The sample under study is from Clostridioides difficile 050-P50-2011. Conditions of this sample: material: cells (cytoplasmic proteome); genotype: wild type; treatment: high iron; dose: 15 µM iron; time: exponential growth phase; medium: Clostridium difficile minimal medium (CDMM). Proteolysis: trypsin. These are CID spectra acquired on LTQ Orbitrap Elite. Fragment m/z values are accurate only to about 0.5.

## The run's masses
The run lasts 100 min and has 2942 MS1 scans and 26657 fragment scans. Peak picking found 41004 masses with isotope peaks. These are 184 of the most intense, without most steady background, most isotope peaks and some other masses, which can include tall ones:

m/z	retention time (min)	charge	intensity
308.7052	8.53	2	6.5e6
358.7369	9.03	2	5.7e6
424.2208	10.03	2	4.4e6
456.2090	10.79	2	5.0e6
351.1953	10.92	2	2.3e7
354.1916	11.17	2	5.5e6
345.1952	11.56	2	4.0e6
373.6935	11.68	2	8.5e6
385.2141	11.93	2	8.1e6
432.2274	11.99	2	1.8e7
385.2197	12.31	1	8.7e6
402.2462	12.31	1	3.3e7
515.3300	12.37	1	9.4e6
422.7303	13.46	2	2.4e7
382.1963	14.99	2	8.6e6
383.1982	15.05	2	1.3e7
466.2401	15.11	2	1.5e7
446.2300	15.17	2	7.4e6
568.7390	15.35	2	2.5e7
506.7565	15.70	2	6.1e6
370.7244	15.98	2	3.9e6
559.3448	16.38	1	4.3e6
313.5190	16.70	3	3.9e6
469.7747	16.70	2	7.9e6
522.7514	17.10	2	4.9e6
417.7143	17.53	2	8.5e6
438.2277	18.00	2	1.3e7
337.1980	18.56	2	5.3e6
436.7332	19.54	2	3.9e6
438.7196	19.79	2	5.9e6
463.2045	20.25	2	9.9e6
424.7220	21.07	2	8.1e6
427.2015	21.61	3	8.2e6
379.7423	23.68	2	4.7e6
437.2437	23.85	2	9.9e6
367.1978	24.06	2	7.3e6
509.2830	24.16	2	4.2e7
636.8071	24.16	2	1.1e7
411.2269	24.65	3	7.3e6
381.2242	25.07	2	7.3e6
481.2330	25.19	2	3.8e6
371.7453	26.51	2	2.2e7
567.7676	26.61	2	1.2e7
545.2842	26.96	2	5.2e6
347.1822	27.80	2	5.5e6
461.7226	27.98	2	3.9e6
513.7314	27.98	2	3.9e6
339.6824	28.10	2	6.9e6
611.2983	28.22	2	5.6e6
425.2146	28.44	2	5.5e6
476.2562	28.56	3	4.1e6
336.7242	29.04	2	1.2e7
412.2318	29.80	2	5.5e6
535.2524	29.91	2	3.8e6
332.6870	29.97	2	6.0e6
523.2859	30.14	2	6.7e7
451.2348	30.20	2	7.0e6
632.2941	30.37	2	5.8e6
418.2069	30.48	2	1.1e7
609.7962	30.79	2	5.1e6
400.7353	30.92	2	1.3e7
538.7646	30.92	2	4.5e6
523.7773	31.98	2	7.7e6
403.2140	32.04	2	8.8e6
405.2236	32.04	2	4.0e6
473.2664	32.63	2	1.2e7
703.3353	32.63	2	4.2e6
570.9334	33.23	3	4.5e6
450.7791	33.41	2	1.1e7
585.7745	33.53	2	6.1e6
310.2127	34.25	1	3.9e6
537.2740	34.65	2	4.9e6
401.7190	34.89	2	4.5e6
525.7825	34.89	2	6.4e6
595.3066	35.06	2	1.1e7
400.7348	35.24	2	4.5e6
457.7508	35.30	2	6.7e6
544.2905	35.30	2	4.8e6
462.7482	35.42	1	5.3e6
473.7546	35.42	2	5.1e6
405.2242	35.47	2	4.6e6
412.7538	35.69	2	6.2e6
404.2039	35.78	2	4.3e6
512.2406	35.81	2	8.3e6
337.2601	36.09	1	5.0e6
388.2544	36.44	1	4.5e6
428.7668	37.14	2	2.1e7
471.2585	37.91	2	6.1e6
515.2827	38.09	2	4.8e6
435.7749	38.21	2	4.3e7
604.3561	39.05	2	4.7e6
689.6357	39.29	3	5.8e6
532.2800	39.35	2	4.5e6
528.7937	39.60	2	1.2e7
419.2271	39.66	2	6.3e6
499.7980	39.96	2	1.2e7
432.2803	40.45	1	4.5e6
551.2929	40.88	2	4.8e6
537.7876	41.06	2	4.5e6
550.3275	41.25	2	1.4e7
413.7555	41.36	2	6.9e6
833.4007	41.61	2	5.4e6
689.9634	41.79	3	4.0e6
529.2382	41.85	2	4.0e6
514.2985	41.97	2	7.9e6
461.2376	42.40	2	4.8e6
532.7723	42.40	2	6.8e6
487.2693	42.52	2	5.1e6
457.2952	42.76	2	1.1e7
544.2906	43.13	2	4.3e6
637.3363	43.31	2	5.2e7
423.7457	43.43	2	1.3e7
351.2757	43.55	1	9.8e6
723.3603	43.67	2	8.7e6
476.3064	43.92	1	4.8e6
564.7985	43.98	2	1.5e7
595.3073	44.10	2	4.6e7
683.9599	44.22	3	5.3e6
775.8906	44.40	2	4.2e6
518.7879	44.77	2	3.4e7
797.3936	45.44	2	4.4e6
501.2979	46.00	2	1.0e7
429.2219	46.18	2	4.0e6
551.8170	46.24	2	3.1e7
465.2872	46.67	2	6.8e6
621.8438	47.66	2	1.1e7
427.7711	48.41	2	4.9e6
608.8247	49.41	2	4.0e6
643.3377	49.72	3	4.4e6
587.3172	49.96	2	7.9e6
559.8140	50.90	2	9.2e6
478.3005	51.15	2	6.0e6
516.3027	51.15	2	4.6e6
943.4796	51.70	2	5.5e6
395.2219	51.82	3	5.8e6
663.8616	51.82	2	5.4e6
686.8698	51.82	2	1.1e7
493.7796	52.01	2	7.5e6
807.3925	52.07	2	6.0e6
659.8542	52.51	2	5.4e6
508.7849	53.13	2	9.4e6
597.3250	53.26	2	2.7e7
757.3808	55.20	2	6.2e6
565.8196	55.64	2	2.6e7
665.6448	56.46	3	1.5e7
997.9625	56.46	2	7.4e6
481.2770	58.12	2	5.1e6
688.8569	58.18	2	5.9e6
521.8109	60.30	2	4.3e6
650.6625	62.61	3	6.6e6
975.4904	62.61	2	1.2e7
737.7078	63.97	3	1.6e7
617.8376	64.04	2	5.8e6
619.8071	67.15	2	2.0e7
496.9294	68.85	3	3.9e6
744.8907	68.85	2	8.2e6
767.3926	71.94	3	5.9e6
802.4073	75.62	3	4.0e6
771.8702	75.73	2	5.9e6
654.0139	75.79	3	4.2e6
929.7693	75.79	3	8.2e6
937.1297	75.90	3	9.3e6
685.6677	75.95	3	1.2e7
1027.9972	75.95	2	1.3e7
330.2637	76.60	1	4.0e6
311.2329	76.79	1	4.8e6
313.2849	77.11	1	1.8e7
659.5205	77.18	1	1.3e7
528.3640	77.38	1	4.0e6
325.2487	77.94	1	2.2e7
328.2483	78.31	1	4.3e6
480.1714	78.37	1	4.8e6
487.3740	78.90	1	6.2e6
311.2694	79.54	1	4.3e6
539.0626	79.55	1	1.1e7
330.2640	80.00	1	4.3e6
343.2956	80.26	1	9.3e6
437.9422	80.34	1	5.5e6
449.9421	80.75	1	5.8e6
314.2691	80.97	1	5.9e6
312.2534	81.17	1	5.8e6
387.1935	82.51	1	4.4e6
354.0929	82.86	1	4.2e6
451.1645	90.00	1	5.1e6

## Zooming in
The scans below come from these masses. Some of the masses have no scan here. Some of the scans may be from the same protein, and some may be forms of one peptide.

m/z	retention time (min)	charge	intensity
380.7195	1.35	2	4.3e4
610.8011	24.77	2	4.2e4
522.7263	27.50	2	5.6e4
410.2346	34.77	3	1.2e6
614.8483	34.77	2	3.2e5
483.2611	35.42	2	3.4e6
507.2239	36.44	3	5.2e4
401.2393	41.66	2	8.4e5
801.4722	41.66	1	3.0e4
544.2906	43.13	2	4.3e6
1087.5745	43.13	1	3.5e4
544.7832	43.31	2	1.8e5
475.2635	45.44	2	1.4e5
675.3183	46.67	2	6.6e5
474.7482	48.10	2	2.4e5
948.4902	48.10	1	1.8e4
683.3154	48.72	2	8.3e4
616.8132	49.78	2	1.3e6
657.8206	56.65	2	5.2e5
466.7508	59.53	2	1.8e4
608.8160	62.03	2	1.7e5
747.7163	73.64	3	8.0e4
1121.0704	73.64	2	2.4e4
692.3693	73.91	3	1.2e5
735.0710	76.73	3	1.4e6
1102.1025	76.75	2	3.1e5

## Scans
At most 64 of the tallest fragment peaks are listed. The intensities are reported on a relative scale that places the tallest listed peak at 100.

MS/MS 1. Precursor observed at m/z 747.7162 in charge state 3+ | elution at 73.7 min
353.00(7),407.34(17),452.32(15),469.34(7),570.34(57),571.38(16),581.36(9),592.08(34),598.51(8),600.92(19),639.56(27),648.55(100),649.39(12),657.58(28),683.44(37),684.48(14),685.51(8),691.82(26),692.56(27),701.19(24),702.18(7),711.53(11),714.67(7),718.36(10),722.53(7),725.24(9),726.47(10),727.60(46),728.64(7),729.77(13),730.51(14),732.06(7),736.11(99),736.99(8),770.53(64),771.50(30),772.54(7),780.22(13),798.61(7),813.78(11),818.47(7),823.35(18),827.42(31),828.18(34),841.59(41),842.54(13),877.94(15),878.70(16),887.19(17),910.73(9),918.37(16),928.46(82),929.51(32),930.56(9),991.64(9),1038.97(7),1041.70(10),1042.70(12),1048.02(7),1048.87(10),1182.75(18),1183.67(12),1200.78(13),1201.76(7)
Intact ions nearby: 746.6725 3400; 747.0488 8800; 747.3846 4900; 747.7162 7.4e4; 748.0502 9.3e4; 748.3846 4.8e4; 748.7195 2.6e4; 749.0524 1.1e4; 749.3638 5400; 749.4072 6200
Fragment annotation:
648.55 b12-H2O²⁺
928.46 y8
770.53 y6
570.34 y4
727.60 b14-H2O²⁺
841.59 y7
683.44 y5
929.51 y8 isotope
827.42 b16-H2O²⁺
771.50 y6 isotope
657.58 b12²⁺
701.19 b13²⁺
407.34 y3
887.19 y16²⁺
571.38 y4 isotope
918.37 b17²⁺
452.32 b4-NH3
684.48 y5 isotope
780.22 b15²⁺
1200.78 b11
842.54 y7 isotope
1042.70 b9
1041.70 y9
991.64 b18²⁺
581.36 b5-NH3
598.51 b5
469.34 b4
1201.76 b11 isotope
722.53 y13²⁺
798.61 b7
Proposed peptides:
1. QQIVESLDEGTISASIYM(+15.99)LK, probability 0.99
Source protein: DUF4132 domain-containing protein (CD630_03400, Q18D80)

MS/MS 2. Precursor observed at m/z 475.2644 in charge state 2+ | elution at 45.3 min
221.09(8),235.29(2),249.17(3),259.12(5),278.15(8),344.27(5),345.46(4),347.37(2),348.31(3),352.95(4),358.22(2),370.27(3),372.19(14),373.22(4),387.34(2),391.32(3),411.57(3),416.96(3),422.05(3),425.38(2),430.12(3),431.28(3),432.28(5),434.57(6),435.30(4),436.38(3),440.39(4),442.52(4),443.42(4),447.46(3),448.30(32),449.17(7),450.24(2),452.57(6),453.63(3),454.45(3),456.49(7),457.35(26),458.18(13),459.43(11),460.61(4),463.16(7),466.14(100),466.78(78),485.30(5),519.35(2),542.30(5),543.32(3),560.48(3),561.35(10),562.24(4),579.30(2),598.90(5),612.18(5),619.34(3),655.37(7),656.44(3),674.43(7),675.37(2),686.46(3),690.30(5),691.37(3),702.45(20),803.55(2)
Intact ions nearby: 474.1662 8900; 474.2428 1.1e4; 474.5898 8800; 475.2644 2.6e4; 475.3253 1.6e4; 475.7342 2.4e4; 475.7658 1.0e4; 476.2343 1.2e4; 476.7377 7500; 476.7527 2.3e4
Fragment annotation:
466.14 precursor-H2O²⁺
448.30 y4
372.19 b3-NH3
561.35 y5
278.15 y2
655.37 b6-NH3
674.43 y6
449.17 y4 isotope
485.30 b4-NH3
542.30 b5-NH3
259.12 b2-NH3
562.24 y5 isotope
391.32 y3
675.37 y6 isotope
Proposed peptides:
1. QM(+15.99)IIGIMK, probability 0.99
Source protein: DUF4132 domain-containing protein (CD630_03400, Q18D80)

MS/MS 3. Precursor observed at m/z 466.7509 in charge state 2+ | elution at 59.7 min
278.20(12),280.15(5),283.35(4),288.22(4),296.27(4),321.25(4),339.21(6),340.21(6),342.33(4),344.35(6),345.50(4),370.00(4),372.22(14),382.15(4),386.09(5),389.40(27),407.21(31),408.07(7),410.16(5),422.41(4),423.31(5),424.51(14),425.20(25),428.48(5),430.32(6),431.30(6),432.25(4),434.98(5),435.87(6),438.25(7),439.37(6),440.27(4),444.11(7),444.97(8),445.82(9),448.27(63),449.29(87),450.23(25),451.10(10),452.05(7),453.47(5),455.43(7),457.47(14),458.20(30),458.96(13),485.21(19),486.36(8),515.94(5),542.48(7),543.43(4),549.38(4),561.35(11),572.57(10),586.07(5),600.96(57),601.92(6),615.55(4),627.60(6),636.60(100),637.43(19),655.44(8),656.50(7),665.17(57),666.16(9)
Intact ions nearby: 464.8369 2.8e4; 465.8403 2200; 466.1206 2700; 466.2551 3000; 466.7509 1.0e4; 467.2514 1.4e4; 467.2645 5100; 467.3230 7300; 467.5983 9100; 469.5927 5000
Against scan 2, the neutral mass is about 17.03 Da lighter. Shared peaks include scan 2's y2, y4 and y5.
Fragment annotation:
448.27 y4
458.20 precursor-H2O²⁺
485.21 b4
372.22 b3
278.20 y2
561.35 y5
655.44 b6
486.36 b4 isotope
Proposed peptides:
1. (-17.03)-QM(+15.99)IIGIMK, probability 0.95
Source protein: DUF4132 domain-containing protein (CD630_03400, Q18D80)

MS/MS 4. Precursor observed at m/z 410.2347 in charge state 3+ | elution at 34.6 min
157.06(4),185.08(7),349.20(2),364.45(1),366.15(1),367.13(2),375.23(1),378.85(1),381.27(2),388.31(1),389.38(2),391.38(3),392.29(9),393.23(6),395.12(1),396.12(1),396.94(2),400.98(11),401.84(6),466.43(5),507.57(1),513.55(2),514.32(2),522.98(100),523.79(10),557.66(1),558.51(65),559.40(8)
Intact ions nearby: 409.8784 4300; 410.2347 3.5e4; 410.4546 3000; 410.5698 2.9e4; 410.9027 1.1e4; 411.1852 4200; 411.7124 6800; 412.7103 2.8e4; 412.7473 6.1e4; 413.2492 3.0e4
Fragment annotation:
522.98 y9²⁺
558.51 y10²⁺
392.29 b7²⁺
185.08 b2
466.43 y8²⁺
157.06 a2
Proposed peptides:
1. IALEIDKGNQK, probability 0.99
Source protein: DUF4132 domain-containing protein (CD630_03400, Q18D80)

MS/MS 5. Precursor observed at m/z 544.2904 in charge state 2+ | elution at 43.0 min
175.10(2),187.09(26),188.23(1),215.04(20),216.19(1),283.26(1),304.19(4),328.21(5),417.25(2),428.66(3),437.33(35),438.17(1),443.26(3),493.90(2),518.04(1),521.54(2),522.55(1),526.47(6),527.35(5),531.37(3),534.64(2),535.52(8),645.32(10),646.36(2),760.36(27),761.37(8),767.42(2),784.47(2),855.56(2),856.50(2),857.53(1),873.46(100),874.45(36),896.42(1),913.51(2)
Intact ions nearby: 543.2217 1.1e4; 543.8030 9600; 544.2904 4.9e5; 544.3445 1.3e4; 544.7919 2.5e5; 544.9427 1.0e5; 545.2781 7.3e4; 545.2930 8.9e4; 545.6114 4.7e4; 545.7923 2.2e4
Fragment annotation:
873.46 y7
874.45 y7 isotope
437.33 y7²⁺
760.36 y6
187.09 a2
215.04 b2
645.32 y5
535.52 precursor-H2O²⁺
761.37 y6 isotope
328.21 b3
304.19 y2
531.37 y4
443.26 b4
417.25 y3
493.90 y8²⁺
646.36 y5 isotope
784.47 b7
913.51 b8
175.10 y1
Proposed peptides:
1. TILDNNLER, probability 0.99
Source protein: DUF4132 domain-containing protein (CD630_03400, Q18D80)

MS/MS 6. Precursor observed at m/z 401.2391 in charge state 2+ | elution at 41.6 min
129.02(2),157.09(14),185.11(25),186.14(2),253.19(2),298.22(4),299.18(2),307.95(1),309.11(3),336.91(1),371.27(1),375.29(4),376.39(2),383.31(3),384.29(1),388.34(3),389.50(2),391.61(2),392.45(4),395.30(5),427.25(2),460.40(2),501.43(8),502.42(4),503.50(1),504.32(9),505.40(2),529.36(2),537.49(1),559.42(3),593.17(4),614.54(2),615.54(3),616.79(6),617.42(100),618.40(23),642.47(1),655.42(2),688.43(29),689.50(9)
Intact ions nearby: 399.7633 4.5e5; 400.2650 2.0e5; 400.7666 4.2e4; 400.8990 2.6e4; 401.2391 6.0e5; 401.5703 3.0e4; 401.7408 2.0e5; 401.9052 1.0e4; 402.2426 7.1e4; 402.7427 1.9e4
Fragment annotation:
617.42 y5
688.43 y6
185.11 b2
618.40 y5 isotope
157.09 a2
504.32 y4
689.50 y6 isotope
375.29 y3
298.22 b3
392.45 precursor-H2O²⁺
505.40 y4 isotope
655.42 b6
Proposed peptides:
1. IALEIDK, probability 0.99
Source protein: DUF4132 domain-containing protein (CD630_03400, Q18D80)

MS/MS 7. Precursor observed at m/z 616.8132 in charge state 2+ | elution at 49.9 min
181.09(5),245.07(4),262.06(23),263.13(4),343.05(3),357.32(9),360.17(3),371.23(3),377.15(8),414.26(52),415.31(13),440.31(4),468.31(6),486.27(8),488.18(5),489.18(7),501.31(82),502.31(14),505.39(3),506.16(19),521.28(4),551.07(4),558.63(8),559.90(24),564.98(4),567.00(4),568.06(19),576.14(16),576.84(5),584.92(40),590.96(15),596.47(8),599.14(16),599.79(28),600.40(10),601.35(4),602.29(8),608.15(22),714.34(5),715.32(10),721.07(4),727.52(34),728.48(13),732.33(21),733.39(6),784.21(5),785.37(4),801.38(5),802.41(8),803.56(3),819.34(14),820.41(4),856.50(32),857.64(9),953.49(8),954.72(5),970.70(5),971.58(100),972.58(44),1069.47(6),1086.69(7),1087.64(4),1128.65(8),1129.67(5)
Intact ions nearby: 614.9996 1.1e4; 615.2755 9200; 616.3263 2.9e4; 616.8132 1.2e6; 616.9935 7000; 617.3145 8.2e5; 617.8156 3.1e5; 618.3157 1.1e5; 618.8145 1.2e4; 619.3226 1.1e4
Fragment annotation:
971.58 y9
501.31 y5
414.26 y4
972.58 y9 isotope
727.52 y7
856.50 y8
559.90 y10²⁺
262.06 b2
608.15 precursor-H2O²⁺
732.33 b6
506.16 b4
819.34 b7
502.31 y5 isotope
728.48 y7 isotope
415.31 y4 isotope
715.32 b6-NH3
857.64 y8 isotope
357.32 y3
802.41 b7-NH3
953.49 y9-H2O
486.27 y9²⁺
596.47 y6-H2O
377.15 b3
602.29 b5-NH3
489.18 b4-NH3
1069.47 b10-NH3
733.39 b6 isotope
714.34 b6-H2O
801.38 b7-H2O
488.18 b4-H2O
245.07 b2-NH3
820.41 b7 isotope
360.17 b3-NH3
803.56 b7-NH3 isotope
Proposed peptides:
1. NM(+15.99)DELLSGPLK, probability 0.99
Source protein: DUF4132 domain-containing protein (CD630_03400, Q18D80)

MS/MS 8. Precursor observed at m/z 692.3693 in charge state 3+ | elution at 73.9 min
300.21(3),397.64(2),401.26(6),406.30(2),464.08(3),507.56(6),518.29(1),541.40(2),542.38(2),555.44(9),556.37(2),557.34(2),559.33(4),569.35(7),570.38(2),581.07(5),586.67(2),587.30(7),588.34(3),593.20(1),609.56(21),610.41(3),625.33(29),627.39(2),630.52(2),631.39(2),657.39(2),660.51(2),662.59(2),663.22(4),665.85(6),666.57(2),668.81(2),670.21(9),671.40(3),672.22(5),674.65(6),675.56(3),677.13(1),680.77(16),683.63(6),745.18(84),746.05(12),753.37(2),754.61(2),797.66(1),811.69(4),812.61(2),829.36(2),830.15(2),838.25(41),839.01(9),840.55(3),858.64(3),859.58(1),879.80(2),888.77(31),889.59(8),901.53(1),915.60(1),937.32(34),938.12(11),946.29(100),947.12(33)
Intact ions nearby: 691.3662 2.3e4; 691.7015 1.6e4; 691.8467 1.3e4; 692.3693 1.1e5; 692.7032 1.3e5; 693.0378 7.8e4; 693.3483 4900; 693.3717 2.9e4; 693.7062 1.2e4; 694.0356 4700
Fragment annotation:
946.29 y17²⁺
745.18 y14²⁺
838.25 y15²⁺ or b16²⁺
888.77 y16²⁺
609.56 y11²⁺
670.21 b6-H2O
555.44 y5
569.35 b5-H2O
587.30 b5
683.63 y6
507.56 y9²⁺
581.07 y10²⁺
811.69 y7
588.34 b5 isotope
671.40 b6-H2O isotope
300.21 b3
840.55 b8-H2O
858.64 b8
812.61 y7 isotope
570.38 b5-H2O isotope
556.37 y5 isotope
859.58 b8 isotope
Proposed peptides:
1. ALDTWTGLGFSDQKPGIIR, probability 0.99
Source protein: DUF4132 domain-containing protein (CD630_03400, Q18D80)

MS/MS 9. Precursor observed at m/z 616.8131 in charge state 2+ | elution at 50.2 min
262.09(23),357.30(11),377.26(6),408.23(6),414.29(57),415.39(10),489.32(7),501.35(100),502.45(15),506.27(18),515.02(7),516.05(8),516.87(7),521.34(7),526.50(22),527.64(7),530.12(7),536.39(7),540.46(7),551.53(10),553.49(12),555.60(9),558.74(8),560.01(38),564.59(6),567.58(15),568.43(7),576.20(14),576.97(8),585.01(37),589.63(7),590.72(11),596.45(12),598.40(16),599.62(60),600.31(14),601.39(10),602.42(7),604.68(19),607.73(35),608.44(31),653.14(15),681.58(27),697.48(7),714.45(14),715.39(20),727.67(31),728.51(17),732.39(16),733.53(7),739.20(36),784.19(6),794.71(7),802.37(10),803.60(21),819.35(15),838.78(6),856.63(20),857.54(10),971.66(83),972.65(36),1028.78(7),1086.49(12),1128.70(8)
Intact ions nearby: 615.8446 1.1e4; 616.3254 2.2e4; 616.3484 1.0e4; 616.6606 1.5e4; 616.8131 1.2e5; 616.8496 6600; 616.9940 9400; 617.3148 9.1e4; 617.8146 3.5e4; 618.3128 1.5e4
The same precursor as scan 7 and at about the same time. Shared peaks include that scan's b7, y3, y4, y5, y7, y8, y9 and y10²⁺.
Fragment annotation:
501.35 y5
971.66 y9
414.29 y4
560.01 y10²⁺
972.65 y9 isotope
607.73 precursor-H2O²⁺
727.67 y7
262.09 b2
856.63 y8
715.39 b6-NH3
506.27 b4
728.51 y7 isotope
732.39 b6
502.45 y5 isotope
819.35 b7
714.45 b6-H2O
1086.49 b10
596.45 y6-H2O
357.30 y3
802.37 b7-NH3
857.54 y8 isotope
415.39 y4 isotope
489.32 b4-NH3
733.53 b6 isotope
377.26 b3
Proposed peptides:
1. NM(+15.99)DELLSGPLK, probability 0.99
Source protein: DUF4132 domain-containing protein (CD630_03400, Q18D80)

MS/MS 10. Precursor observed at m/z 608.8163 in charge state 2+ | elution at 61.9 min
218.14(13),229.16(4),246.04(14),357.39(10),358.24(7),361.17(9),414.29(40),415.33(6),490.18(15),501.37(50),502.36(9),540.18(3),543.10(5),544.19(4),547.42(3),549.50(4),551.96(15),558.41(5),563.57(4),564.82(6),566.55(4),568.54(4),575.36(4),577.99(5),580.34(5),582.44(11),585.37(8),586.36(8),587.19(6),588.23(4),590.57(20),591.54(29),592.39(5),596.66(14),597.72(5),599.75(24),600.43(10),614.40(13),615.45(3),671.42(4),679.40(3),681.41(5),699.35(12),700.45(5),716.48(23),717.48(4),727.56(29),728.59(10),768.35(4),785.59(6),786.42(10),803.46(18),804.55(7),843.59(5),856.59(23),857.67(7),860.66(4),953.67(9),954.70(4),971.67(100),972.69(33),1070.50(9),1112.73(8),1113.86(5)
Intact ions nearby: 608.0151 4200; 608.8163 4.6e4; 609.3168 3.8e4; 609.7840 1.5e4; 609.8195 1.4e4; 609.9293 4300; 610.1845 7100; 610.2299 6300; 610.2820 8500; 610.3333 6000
Compared with scan 9, the neutral mass is about 15.99 Da lighter. The peaks in common include scan 9's y3, y4, y5, y7, y8 and y9. Moved by the same mass: that scan's b2 to 246.04, b3 to 361.17, b4 to 490.18, b6 to 716.48, b7 to 803.46.
Fragment annotation:
971.67 y9
501.37 y5
414.29 y4
972.69 y9 isotope
727.56 y7
599.75 precursor-H2O²⁺
716.48 b6
856.59 y8
803.46 b7
551.96 y10²⁺
490.18 b4
246.04 b2
218.14 a2
614.40 y6
699.35 b6-NH3
786.42 b7-NH3
728.59 y7 isotope
357.39 y3
953.67 y9-H2O
502.36 y5 isotope
1070.50 b10
361.17 b3
585.37 b5-H2O
804.55 b7 isotope
857.67 y8 isotope
415.33 y4 isotope
700.45 b6-NH3 isotope
575.36 a5
717.48 b6 isotope
229.16 b2-NH3
615.45 y6 isotope
Proposed peptides:
1. NMDELLSGPLK, probability 0.99
Source protein: DUF4132 domain-containing protein (CD630_03400, Q18D80)

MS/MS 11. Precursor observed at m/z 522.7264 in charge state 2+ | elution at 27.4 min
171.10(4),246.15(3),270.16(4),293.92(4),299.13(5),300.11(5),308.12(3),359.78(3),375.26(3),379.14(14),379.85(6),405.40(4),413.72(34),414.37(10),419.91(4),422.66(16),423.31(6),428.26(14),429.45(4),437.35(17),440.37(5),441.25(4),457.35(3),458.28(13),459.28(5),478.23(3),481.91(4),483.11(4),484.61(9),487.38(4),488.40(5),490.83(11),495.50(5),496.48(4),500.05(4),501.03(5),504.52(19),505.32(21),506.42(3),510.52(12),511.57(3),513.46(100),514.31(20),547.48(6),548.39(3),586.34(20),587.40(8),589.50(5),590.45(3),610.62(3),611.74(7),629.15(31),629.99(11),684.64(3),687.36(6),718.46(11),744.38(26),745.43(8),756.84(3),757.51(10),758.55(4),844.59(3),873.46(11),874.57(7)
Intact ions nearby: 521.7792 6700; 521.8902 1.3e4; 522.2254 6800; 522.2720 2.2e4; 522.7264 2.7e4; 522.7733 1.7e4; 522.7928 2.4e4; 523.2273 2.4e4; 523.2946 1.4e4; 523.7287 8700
Fragment annotation: no ion series assigned
Proposed peptides: no reliable match

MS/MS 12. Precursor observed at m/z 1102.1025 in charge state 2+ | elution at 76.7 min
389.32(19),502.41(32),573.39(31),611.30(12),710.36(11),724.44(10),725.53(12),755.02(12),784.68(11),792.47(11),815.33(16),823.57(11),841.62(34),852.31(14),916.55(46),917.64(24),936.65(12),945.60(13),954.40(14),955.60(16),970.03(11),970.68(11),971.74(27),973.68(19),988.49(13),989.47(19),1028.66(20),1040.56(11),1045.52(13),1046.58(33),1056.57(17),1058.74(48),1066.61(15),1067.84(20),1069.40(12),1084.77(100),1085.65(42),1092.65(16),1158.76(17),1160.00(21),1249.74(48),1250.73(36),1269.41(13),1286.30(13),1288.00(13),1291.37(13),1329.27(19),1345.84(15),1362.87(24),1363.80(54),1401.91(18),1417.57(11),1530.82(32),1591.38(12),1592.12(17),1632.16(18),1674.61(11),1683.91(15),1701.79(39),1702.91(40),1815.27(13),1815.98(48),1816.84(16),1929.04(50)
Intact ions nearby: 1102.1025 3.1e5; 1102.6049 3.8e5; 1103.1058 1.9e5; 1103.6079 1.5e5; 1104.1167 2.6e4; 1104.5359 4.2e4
Fragment annotation:
1815.98 y16-NH3
1249.74 y11
916.55 y8
1702.91 b16 isotope
1701.79 b16
1250.73 y11 isotope
841.62 b8
502.41 y4
573.39 y5
1362.87 y12
917.64 y8 isotope
1028.66 y9-NH3
389.32 y3
1401.91 b13
1158.76 b11
1816.84 y16-NH3 isotope
1345.84 y12-NH3
1683.91 b16-H2O
1045.52 y9
936.65 b9-H2O
823.57 b8-H2O
724.44 b7-H2O
Proposed peptides:
1. VISALEEVIFGENQTALLTR, probability 0.90
Source protein: DUF4132 domain-containing protein (CD630_03400, Q18D80)

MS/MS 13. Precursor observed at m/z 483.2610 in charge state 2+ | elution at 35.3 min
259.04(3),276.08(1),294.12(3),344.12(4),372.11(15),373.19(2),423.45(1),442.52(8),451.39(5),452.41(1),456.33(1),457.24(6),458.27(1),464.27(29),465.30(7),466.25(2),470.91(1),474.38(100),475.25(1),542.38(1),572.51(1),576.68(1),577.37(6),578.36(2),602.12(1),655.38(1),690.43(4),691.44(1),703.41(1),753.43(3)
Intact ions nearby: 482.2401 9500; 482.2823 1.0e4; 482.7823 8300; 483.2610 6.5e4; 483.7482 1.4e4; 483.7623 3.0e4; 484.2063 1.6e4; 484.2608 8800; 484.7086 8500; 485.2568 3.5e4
Compared with scan 2, the neutral mass is about 15.99 Da heavier. Shifted by that mass: scan 2's y2 to 294.12, y4 to 464.27, y5 to 577.37, y6 to 690.43.
Fragment annotation:
474.38 precursor-H2O²⁺
464.27 y4
372.11 b3-NH3
465.30 y4 isotope
577.37 y5
690.43 y6
294.12 y2
259.04 b2-NH3
578.36 y5 isotope
373.19 b3-NH3 isotope
691.44 y6 isotope
Proposed peptides:
1. QM(+15.99)IIGIM(+15.99)K, probability 0.98
Source protein: DUF4132 domain-containing protein (CD630_03400, Q18D80)

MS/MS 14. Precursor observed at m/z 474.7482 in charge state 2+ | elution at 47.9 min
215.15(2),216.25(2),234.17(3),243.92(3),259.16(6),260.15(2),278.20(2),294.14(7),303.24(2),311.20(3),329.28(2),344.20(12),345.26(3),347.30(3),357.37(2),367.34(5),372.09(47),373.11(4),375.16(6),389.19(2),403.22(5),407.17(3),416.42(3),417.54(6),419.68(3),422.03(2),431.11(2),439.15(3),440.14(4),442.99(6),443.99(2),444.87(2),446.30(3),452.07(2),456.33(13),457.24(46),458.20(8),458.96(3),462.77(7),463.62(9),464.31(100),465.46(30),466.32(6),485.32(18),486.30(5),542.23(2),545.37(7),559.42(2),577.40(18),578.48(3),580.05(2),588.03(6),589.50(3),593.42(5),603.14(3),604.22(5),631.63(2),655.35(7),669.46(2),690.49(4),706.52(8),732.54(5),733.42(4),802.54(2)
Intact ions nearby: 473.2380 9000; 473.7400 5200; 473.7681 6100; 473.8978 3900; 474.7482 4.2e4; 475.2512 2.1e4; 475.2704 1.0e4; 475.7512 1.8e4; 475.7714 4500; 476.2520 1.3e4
Relative to scan 3, the neutral mass is about 15.99 Da heavier. Shared peaks include that scan's b3, b4 and b6. Moved by the same mass: that scan's y2 to 294.14, y4 to 464.31, y5 to 577.40.
Fragment annotation:
464.31 y4
372.09 b3
465.46 y4 isotope
485.32 b4
577.40 y5
344.20 a3
294.14 y2
655.35 b6
259.16 b2
486.30 b4 isotope
373.11 b3 isotope
690.49 y6
578.48 y5 isotope
542.23 b5
Proposed peptides:
1. (-17.03)-QM(+15.99)IIGIM(+15.99)K, probability 0.99
Source protein: DUF4132 domain-containing protein (CD630_03400, Q18D80)

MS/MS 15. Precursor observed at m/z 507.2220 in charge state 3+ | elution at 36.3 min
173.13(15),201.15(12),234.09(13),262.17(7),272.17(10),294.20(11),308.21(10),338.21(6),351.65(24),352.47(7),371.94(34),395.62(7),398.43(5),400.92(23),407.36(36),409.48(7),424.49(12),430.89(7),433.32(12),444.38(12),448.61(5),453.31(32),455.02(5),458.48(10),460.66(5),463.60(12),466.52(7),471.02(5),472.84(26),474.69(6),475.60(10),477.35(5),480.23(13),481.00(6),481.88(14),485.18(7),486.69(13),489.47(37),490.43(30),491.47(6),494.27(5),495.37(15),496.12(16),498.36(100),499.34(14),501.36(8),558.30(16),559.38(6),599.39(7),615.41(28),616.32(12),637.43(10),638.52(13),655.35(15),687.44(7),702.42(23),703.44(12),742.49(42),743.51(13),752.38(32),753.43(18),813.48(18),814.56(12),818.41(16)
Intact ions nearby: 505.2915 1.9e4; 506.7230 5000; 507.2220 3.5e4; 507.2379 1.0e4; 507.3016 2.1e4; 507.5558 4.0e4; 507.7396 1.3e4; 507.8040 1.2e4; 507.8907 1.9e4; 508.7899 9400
Fragment annotation:
453.31 b7²⁺
615.41 y5
472.84 b8-H2O²⁺
351.65 y6²⁺
702.42 y6
400.92 b6-H2O²⁺
558.30 y4
818.41 b6
655.35 b5
481.88 b8²⁺
703.44 y6 isotope
444.38 b7-H2O²⁺
433.32 y7²⁺
616.32 y5 isotope
308.21 y5²⁺
501.36 y3
687.44 y11-H2O²⁺
559.38 y4 isotope
338.21 y2
Proposed peptides:
1. KM(+15.99)DYTYSGGYYR, probability 0.99
Source protein: DUF4132 domain-containing protein (CD630_03400, Q18D80)

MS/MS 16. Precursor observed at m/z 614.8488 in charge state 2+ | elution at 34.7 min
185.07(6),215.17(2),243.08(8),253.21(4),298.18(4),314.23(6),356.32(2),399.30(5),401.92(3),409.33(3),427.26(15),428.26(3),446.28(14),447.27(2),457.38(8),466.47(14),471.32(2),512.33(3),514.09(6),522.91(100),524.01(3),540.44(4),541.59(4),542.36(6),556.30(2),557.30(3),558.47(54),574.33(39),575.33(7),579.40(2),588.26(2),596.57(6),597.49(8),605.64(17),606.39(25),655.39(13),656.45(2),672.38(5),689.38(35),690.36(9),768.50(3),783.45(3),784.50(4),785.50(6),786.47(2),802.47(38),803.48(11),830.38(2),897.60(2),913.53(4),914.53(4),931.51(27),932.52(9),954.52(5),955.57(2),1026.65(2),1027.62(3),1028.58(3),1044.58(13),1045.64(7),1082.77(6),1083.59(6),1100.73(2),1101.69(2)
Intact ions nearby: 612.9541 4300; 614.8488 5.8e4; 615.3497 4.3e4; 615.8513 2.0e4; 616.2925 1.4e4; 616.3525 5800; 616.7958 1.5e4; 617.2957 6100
The same neutral mass as scan 4, at another charge and at about the same time. Recurring here: that scan's b2, y8²⁺, y9²⁺ and y10²⁺.
Fragment annotation:
522.91 y9²⁺
558.47 y10²⁺
574.33 y5
802.47 y7
689.38 y6
931.51 y8
605.64 precursor-H2O²⁺
427.26 b4
446.28 y4
466.47 y8²⁺
1044.58 y9
655.39 b6
803.48 y7 isotope
932.52 y8 isotope
690.36 y6 isotope
457.38 y8-H2O²⁺
575.33 y5 isotope
1045.64 y9 isotope
785.50 y7-NH3
185.07 b2
399.30 a4
954.52 b9
672.38 y6-NH3
913.53 y8-H2O
540.44 b5
298.18 b3
784.50 y7-H2O
1027.62 y9-NH3
557.30 y5-NH3
512.33 a5
409.33 b4-H2O
783.45 b7
786.47 y7-NH3 isotope
656.45 b6 isotope
447.27 y4 isotope
955.57 b9 isotope
1026.65 y9-H2O
556.30 y5-H2O
Proposed peptides:
1. IALEIDKGNQK, probability 0.99
Source protein: DUF4132 domain-containing protein (CD630_03400, Q18D80)

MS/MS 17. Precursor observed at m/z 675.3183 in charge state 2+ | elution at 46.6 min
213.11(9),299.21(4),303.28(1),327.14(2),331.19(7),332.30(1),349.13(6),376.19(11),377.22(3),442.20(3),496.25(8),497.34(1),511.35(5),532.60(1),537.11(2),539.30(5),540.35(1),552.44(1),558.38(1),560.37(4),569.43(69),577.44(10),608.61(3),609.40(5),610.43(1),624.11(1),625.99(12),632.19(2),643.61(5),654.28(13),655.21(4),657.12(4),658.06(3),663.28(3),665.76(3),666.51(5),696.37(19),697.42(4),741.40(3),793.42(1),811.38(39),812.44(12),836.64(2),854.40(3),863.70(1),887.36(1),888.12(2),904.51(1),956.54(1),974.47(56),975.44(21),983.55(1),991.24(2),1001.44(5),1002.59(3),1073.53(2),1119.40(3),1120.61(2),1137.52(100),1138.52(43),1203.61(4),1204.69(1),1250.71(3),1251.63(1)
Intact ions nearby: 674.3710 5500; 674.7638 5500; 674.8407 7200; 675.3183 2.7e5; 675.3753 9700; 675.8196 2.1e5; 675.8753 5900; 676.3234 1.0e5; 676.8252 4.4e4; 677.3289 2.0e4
Fragment annotation:
1137.52 y9
569.43 y9²⁺
974.47 y8
1138.52 y9 isotope
811.38 y7
975.44 y8 isotope
696.37 y6
654.28 b5
625.99 y10²⁺
812.44 y7 isotope
376.19 b3
213.11 b2
496.25 y4
331.19 y3-H2O
349.13 y3
1001.44 b8
666.51 precursor-H2O²⁺
511.35 a4
609.40 y5
539.30 b4
697.42 y6 isotope
560.37 y9-H2O²⁺
655.21 b5 isotope
1203.61 b10
854.40 b7
1119.40 y9-H2O
1002.59 b8 isotope
1250.71 y10
377.22 b3 isotope
741.40 b6
497.34 y4 isotope
1251.63 y10 isotope
610.43 y5 isotope
1204.69 b10 isotope
540.35 b4 isotope
Proposed peptides:
1. VLYYDSIM(+15.99)SDK, probability 0.99
Source protein: DUF4132 domain-containing protein (CD630_03400, Q18D80)

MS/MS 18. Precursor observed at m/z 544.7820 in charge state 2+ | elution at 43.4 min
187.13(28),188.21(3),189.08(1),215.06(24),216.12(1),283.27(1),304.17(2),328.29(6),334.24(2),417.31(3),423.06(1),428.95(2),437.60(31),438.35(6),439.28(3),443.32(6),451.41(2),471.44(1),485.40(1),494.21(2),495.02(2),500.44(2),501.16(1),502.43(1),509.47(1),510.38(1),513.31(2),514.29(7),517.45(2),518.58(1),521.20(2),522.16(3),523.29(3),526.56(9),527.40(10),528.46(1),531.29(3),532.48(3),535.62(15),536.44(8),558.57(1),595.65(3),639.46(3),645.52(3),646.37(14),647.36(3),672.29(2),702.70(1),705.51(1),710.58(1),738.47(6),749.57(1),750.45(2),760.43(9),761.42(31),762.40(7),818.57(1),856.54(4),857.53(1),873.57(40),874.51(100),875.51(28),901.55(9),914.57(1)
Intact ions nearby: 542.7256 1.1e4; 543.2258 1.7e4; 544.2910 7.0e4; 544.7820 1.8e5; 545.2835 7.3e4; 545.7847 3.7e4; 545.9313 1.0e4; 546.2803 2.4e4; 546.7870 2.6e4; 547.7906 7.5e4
Against scan 5, this peptide measures about 0.98 Da heavier. Shared peaks include scan 5's b2, b3, b4, y2, y3, y4 and y7²⁺.
Fragment annotation:
874.51 y7
761.42 y6
437.60 y7²⁺
875.51 y7 isotope
187.13 a2
215.06 b2
535.62 precursor-H2O²⁺
646.37 y5
762.40 y6 isotope
514.29 y4-NH3
328.29 b3
443.32 b4
856.54 y7-H2O
647.36 y5 isotope
417.31 y3
531.29 y4
304.17 y2
Proposed peptides:
1. TILDN(+0.98)NLER, probability 0.90
2. TILDNN(+0.98)LER, probability 0.05
These differ only in where the modification sits.
Source protein: DUF4132 domain-containing protein (CD630_03400, Q18D80)

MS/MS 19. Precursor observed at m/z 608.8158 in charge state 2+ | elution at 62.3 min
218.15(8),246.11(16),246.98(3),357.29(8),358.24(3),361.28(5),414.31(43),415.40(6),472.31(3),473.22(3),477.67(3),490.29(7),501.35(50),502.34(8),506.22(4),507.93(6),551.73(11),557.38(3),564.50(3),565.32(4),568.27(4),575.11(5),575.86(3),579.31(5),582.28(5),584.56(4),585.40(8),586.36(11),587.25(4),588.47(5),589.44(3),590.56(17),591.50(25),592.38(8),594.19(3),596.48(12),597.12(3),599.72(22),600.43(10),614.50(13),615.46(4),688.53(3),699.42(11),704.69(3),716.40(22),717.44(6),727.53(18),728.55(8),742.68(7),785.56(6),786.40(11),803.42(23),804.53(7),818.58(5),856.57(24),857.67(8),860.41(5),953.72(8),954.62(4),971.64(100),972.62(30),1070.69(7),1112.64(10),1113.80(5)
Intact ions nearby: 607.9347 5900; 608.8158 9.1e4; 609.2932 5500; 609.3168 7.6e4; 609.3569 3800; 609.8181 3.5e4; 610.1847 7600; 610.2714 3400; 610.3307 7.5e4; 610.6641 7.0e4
The same precursor as scan 10 and at about the same time. Shared peaks include that scan's y3, y4, y5, y6, y7, y8, y9 and y10²⁺.
Fragment annotation:
971.64 y9
501.35 y5
414.31 y4
972.62 y9 isotope
856.57 y8
803.42 b7
599.72 precursor-H2O²⁺
716.40 b6
727.53 y7
246.11 b2
614.50 y6
596.48 y6-H2O
699.42 b6-NH3
551.73 y10²⁺
786.40 b7-NH3
586.36 b5-NH3
218.15 a2
357.29 y3
502.34 y5 isotope
857.67 y8 isotope
585.40 b5-H2O
728.55 y7 isotope
1070.69 b10
490.29 b4
804.53 b7 isotope
717.44 b6 isotope
415.40 y4 isotope
860.41 b8
361.28 b3
587.25 b5-NH3 isotope
615.46 y6 isotope
473.22 b4-NH3
472.31 b4-H2O
Proposed peptides:
1. NMDELLSGPLK, probability 0.99
Source protein: DUF4132 domain-containing protein (CD630_03400, Q18D80)

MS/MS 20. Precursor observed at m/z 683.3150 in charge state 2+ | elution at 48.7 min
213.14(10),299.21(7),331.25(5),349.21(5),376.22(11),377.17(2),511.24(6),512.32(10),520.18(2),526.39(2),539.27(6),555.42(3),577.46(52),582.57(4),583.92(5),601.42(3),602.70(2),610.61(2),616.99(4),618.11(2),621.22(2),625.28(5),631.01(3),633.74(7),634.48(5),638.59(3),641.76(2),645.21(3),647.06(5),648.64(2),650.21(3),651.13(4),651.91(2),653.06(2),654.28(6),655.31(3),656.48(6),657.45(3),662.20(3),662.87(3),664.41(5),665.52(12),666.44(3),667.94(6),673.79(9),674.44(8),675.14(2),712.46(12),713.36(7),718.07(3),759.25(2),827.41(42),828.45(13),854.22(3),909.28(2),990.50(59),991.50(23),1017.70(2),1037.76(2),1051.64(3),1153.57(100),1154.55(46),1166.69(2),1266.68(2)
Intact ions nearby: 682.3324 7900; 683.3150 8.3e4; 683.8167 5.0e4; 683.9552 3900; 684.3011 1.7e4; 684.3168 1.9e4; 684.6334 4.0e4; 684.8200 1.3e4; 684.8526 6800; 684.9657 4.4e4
Relative to scan 17, the neutral mass is about 15.99 Da heavier. The peaks in common include scan 17's b2, b3, b4, b5 and y3. Shifted by that mass: that scan's b8 to 1017.70, y4 to 512.32, y5 to 625.28, y6 to 712.46, y7 to 827.41.
Fragment annotation:
1153.57 y9
990.50 y8
577.46 y9²⁺
1154.55 y9 isotope
827.41 y7
991.50 y8 isotope
828.45 y7 isotope
712.46 y6
376.22 b3
213.14 b2
512.32 y4
511.24 a4
654.28 b5
539.27 b4
331.25 y3-H2O
349.21 y3
625.28 y5
655.31 b5 isotope
1266.68 y10
377.17 b3 isotope
1017.70 b8
Proposed peptides:
1. VLYYDSIM(+31.99)SDK, probability 0.90
Source protein: DUF4132 domain-containing protein (CD630_03400, Q18D80)

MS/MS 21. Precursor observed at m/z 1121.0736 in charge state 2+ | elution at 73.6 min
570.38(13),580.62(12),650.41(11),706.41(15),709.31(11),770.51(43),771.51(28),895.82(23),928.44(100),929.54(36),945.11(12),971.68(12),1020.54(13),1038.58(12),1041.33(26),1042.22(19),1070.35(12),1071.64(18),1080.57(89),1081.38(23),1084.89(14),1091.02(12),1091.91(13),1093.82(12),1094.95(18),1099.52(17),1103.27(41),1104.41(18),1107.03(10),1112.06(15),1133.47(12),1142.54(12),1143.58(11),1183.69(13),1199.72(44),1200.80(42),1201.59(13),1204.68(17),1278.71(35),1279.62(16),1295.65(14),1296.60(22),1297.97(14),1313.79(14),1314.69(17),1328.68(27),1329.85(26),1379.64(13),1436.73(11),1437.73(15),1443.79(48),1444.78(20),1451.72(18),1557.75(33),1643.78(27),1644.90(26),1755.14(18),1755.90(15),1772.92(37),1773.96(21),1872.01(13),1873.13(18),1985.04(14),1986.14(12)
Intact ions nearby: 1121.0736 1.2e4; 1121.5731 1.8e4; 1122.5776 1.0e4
Fragment annotation:
928.44 y8
1443.79 y13
1199.72 y11
770.51 y6
1200.80 y11 isotope
1772.92 y16
929.54 y8 isotope
1328.68 y12
1643.78 y15
1644.90 y15 isotope
1329.85 y12 isotope
1296.60 b12-NH3
1773.96 y16 isotope
1444.78 y13 isotope
1873.13 y17 isotope
1099.52 b10
1112.06 precursor-H2O²⁺
1313.79 b12
1295.65 b12-H2O
1985.04 y18
1872.01 y17
1183.69 b11-NH3
570.38 y4 or a5
1142.54 y10
1986.14 y18 isotope
Proposed peptides:
1. QQIVESLDEGTISASIYM(+15.99)LK, probability 0.99
Source protein: DUF4132 domain-containing protein (CD630_03400, Q18D80)

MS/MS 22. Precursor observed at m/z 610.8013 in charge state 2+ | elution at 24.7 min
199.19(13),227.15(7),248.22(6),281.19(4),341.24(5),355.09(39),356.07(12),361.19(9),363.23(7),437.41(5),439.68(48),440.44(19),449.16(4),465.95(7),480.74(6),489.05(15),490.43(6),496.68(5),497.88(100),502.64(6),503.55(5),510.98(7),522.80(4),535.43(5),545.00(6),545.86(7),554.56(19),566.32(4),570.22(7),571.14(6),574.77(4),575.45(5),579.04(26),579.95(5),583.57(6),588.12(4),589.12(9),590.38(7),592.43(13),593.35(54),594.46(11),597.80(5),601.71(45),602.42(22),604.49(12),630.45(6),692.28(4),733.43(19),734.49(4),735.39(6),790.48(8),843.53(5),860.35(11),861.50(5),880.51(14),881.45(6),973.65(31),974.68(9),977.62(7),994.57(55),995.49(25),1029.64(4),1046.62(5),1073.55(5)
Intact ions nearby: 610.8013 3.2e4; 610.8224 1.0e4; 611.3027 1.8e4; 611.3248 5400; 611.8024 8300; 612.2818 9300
Fragment annotation:
497.88 y8²⁺
994.57 y8
601.71 precursor-H2O²⁺
995.49 y8 isotope
554.56 y9²⁺
733.43 y6
489.05 y8-H2O²⁺
880.51 y7
199.19 a2
604.49 y5
860.35 b7
361.19 y3
227.15 b2
881.45 y7 isotope
490.43 y4
341.24 b3
843.53 b7-NH3
861.50 b7 isotope
1046.62 b9
1029.64 b9-NH3
734.49 y6 isotope
Proposed peptides:
1. IINM(+15.99)ENESVR, probability 0.99
Source protein: Metallophosphoesterase (KRQ00_000728, A0A9P3YMS5)

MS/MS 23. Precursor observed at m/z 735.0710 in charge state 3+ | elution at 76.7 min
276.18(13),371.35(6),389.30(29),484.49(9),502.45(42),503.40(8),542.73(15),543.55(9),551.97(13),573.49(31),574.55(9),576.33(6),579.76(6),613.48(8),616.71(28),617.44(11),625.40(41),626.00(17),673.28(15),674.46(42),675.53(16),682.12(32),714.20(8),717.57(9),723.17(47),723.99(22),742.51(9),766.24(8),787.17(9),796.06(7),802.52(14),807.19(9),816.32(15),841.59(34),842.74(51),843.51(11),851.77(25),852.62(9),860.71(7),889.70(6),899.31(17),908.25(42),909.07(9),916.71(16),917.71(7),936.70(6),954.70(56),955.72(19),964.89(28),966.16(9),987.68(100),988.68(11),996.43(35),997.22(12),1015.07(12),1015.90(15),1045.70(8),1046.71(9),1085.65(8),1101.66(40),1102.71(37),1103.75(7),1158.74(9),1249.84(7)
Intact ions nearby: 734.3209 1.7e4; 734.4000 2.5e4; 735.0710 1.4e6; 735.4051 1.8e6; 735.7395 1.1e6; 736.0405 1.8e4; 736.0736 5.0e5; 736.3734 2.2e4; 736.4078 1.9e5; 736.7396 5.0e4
The same neutral mass as scan 12, at another charge and at about the same time. Recurring here: scan 12's b8, b11, y3, y4, y5, y8, y9 and y11.
Fragment annotation:
954.70 b9
842.74 b16-H2O²⁺
502.45 y4
908.25 b17²⁺
674.46 y6
625.40 y11²⁺
1101.66 b10
996.43 y18²⁺
841.59 b8
682.12 y12²⁺
573.49 y5
389.30 y3
964.89 b18²⁺
851.77 b16²⁺ or y15-H2O²⁺
955.72 b9 isotope
899.31 b17-H2O²⁺
675.53 y6 isotope
916.71 y8
816.32 b15²⁺
802.52 y7
276.18 y2
1015.07 b19²⁺
742.51 b7
787.17 y14-H2O²⁺
807.19 b15-H2O²⁺
574.55 y5 isotope
484.49 b5
1158.74 b11
503.40 y4 isotope
1085.65 y10-NH3
1045.70 y9
613.48 b6
1249.84 y11
917.71 y8 isotope
796.06 y14²⁺
860.71 y15²⁺
579.76 b11²⁺
936.70 b9-H2O
Proposed peptides:
1. VISALEEVIFGENQTALLTR, probability 0.99
Source protein: DUF4132 domain-containing protein (CD630_03400, Q18D80)

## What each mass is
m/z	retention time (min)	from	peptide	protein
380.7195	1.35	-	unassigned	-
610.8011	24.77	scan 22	IINM(+15.99)ENESVR	Metallophosphoesterase (A0A9P3YMS5)
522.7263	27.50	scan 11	unassigned	-
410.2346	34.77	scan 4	IALEIDKGNQK	DUF4132 domain-containing protein (Q18D80)
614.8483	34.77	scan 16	IALEIDKGNQK	DUF4132 domain-containing protein (Q18D80)
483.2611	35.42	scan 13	QM(+15.99)IIGIM(+15.99)K	DUF4132 domain-containing protein (Q18D80)
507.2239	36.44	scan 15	KM(+15.99)DYTYSGGYYR	DUF4132 domain-containing protein (Q18D80)
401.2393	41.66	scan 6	IALEIDK	DUF4132 domain-containing protein (Q18D80)
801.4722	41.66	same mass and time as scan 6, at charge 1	IALEIDK	DUF4132 domain-containing protein (Q18D80)
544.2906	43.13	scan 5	TILDNNLER	DUF4132 domain-containing protein (Q18D80)
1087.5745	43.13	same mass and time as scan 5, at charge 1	TILDNNLER	DUF4132 domain-containing protein (Q18D80)
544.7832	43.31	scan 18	TILDN(+0.98)NLER (site uncertain)	DUF4132 domain-containing protein (Q18D80)
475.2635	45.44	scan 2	QM(+15.99)IIGIMK	DUF4132 domain-containing protein (Q18D80)
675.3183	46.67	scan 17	VLYYDSIM(+15.99)SDK	DUF4132 domain-containing protein (Q18D80)
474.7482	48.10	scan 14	(-17.03)-QM(+15.99)IIGIM(+15.99)K	DUF4132 domain-containing protein (Q18D80)
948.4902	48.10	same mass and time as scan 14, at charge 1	(-17.03)-QM(+15.99)IIGIM(+15.99)K	DUF4132 domain-containing protein (Q18D80)
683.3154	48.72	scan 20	VLYYDSIM(+31.99)SDK	DUF4132 domain-containing protein (Q18D80)
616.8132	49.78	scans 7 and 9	NM(+15.99)DELLSGPLK	DUF4132 domain-containing protein (Q18D80)
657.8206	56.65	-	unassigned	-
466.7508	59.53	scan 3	(-17.03)-QM(+15.99)IIGIMK	DUF4132 domain-containing protein (Q18D80)
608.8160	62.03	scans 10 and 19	NMDELLSGPLK	DUF4132 domain-containing protein (Q18D80)
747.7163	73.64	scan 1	QQIVESLDEGTISASIYM(+15.99)LK	DUF4132 domain-containing protein (Q18D80)
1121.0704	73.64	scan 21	QQIVESLDEGTISASIYM(+15.99)LK	DUF4132 domain-containing protein (Q18D80)
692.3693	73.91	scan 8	ALDTWTGLGFSDQKPGIIR	DUF4132 domain-containing protein (Q18D80)
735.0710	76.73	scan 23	VISALEEVIFGENQTALLTR	DUF4132 domain-containing protein (Q18D80)
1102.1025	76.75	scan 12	VISALEEVIFGENQTALLTR	DUF4132 domain-containing protein (Q18D80)

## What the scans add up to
- Scans 1, 2, 3, 4, 5, 6, 7, 8, 9, 10, 12, 13, 14, 15, 16, 17, 18, 19, 20, 21 and 23: 10 peptides of DUF4132 domain-containing protein (CD630_03400, Q18D80). These scans cover residues 71-81, 103-114, 156-205, 230-258 and 265-283 of its 1685 residues.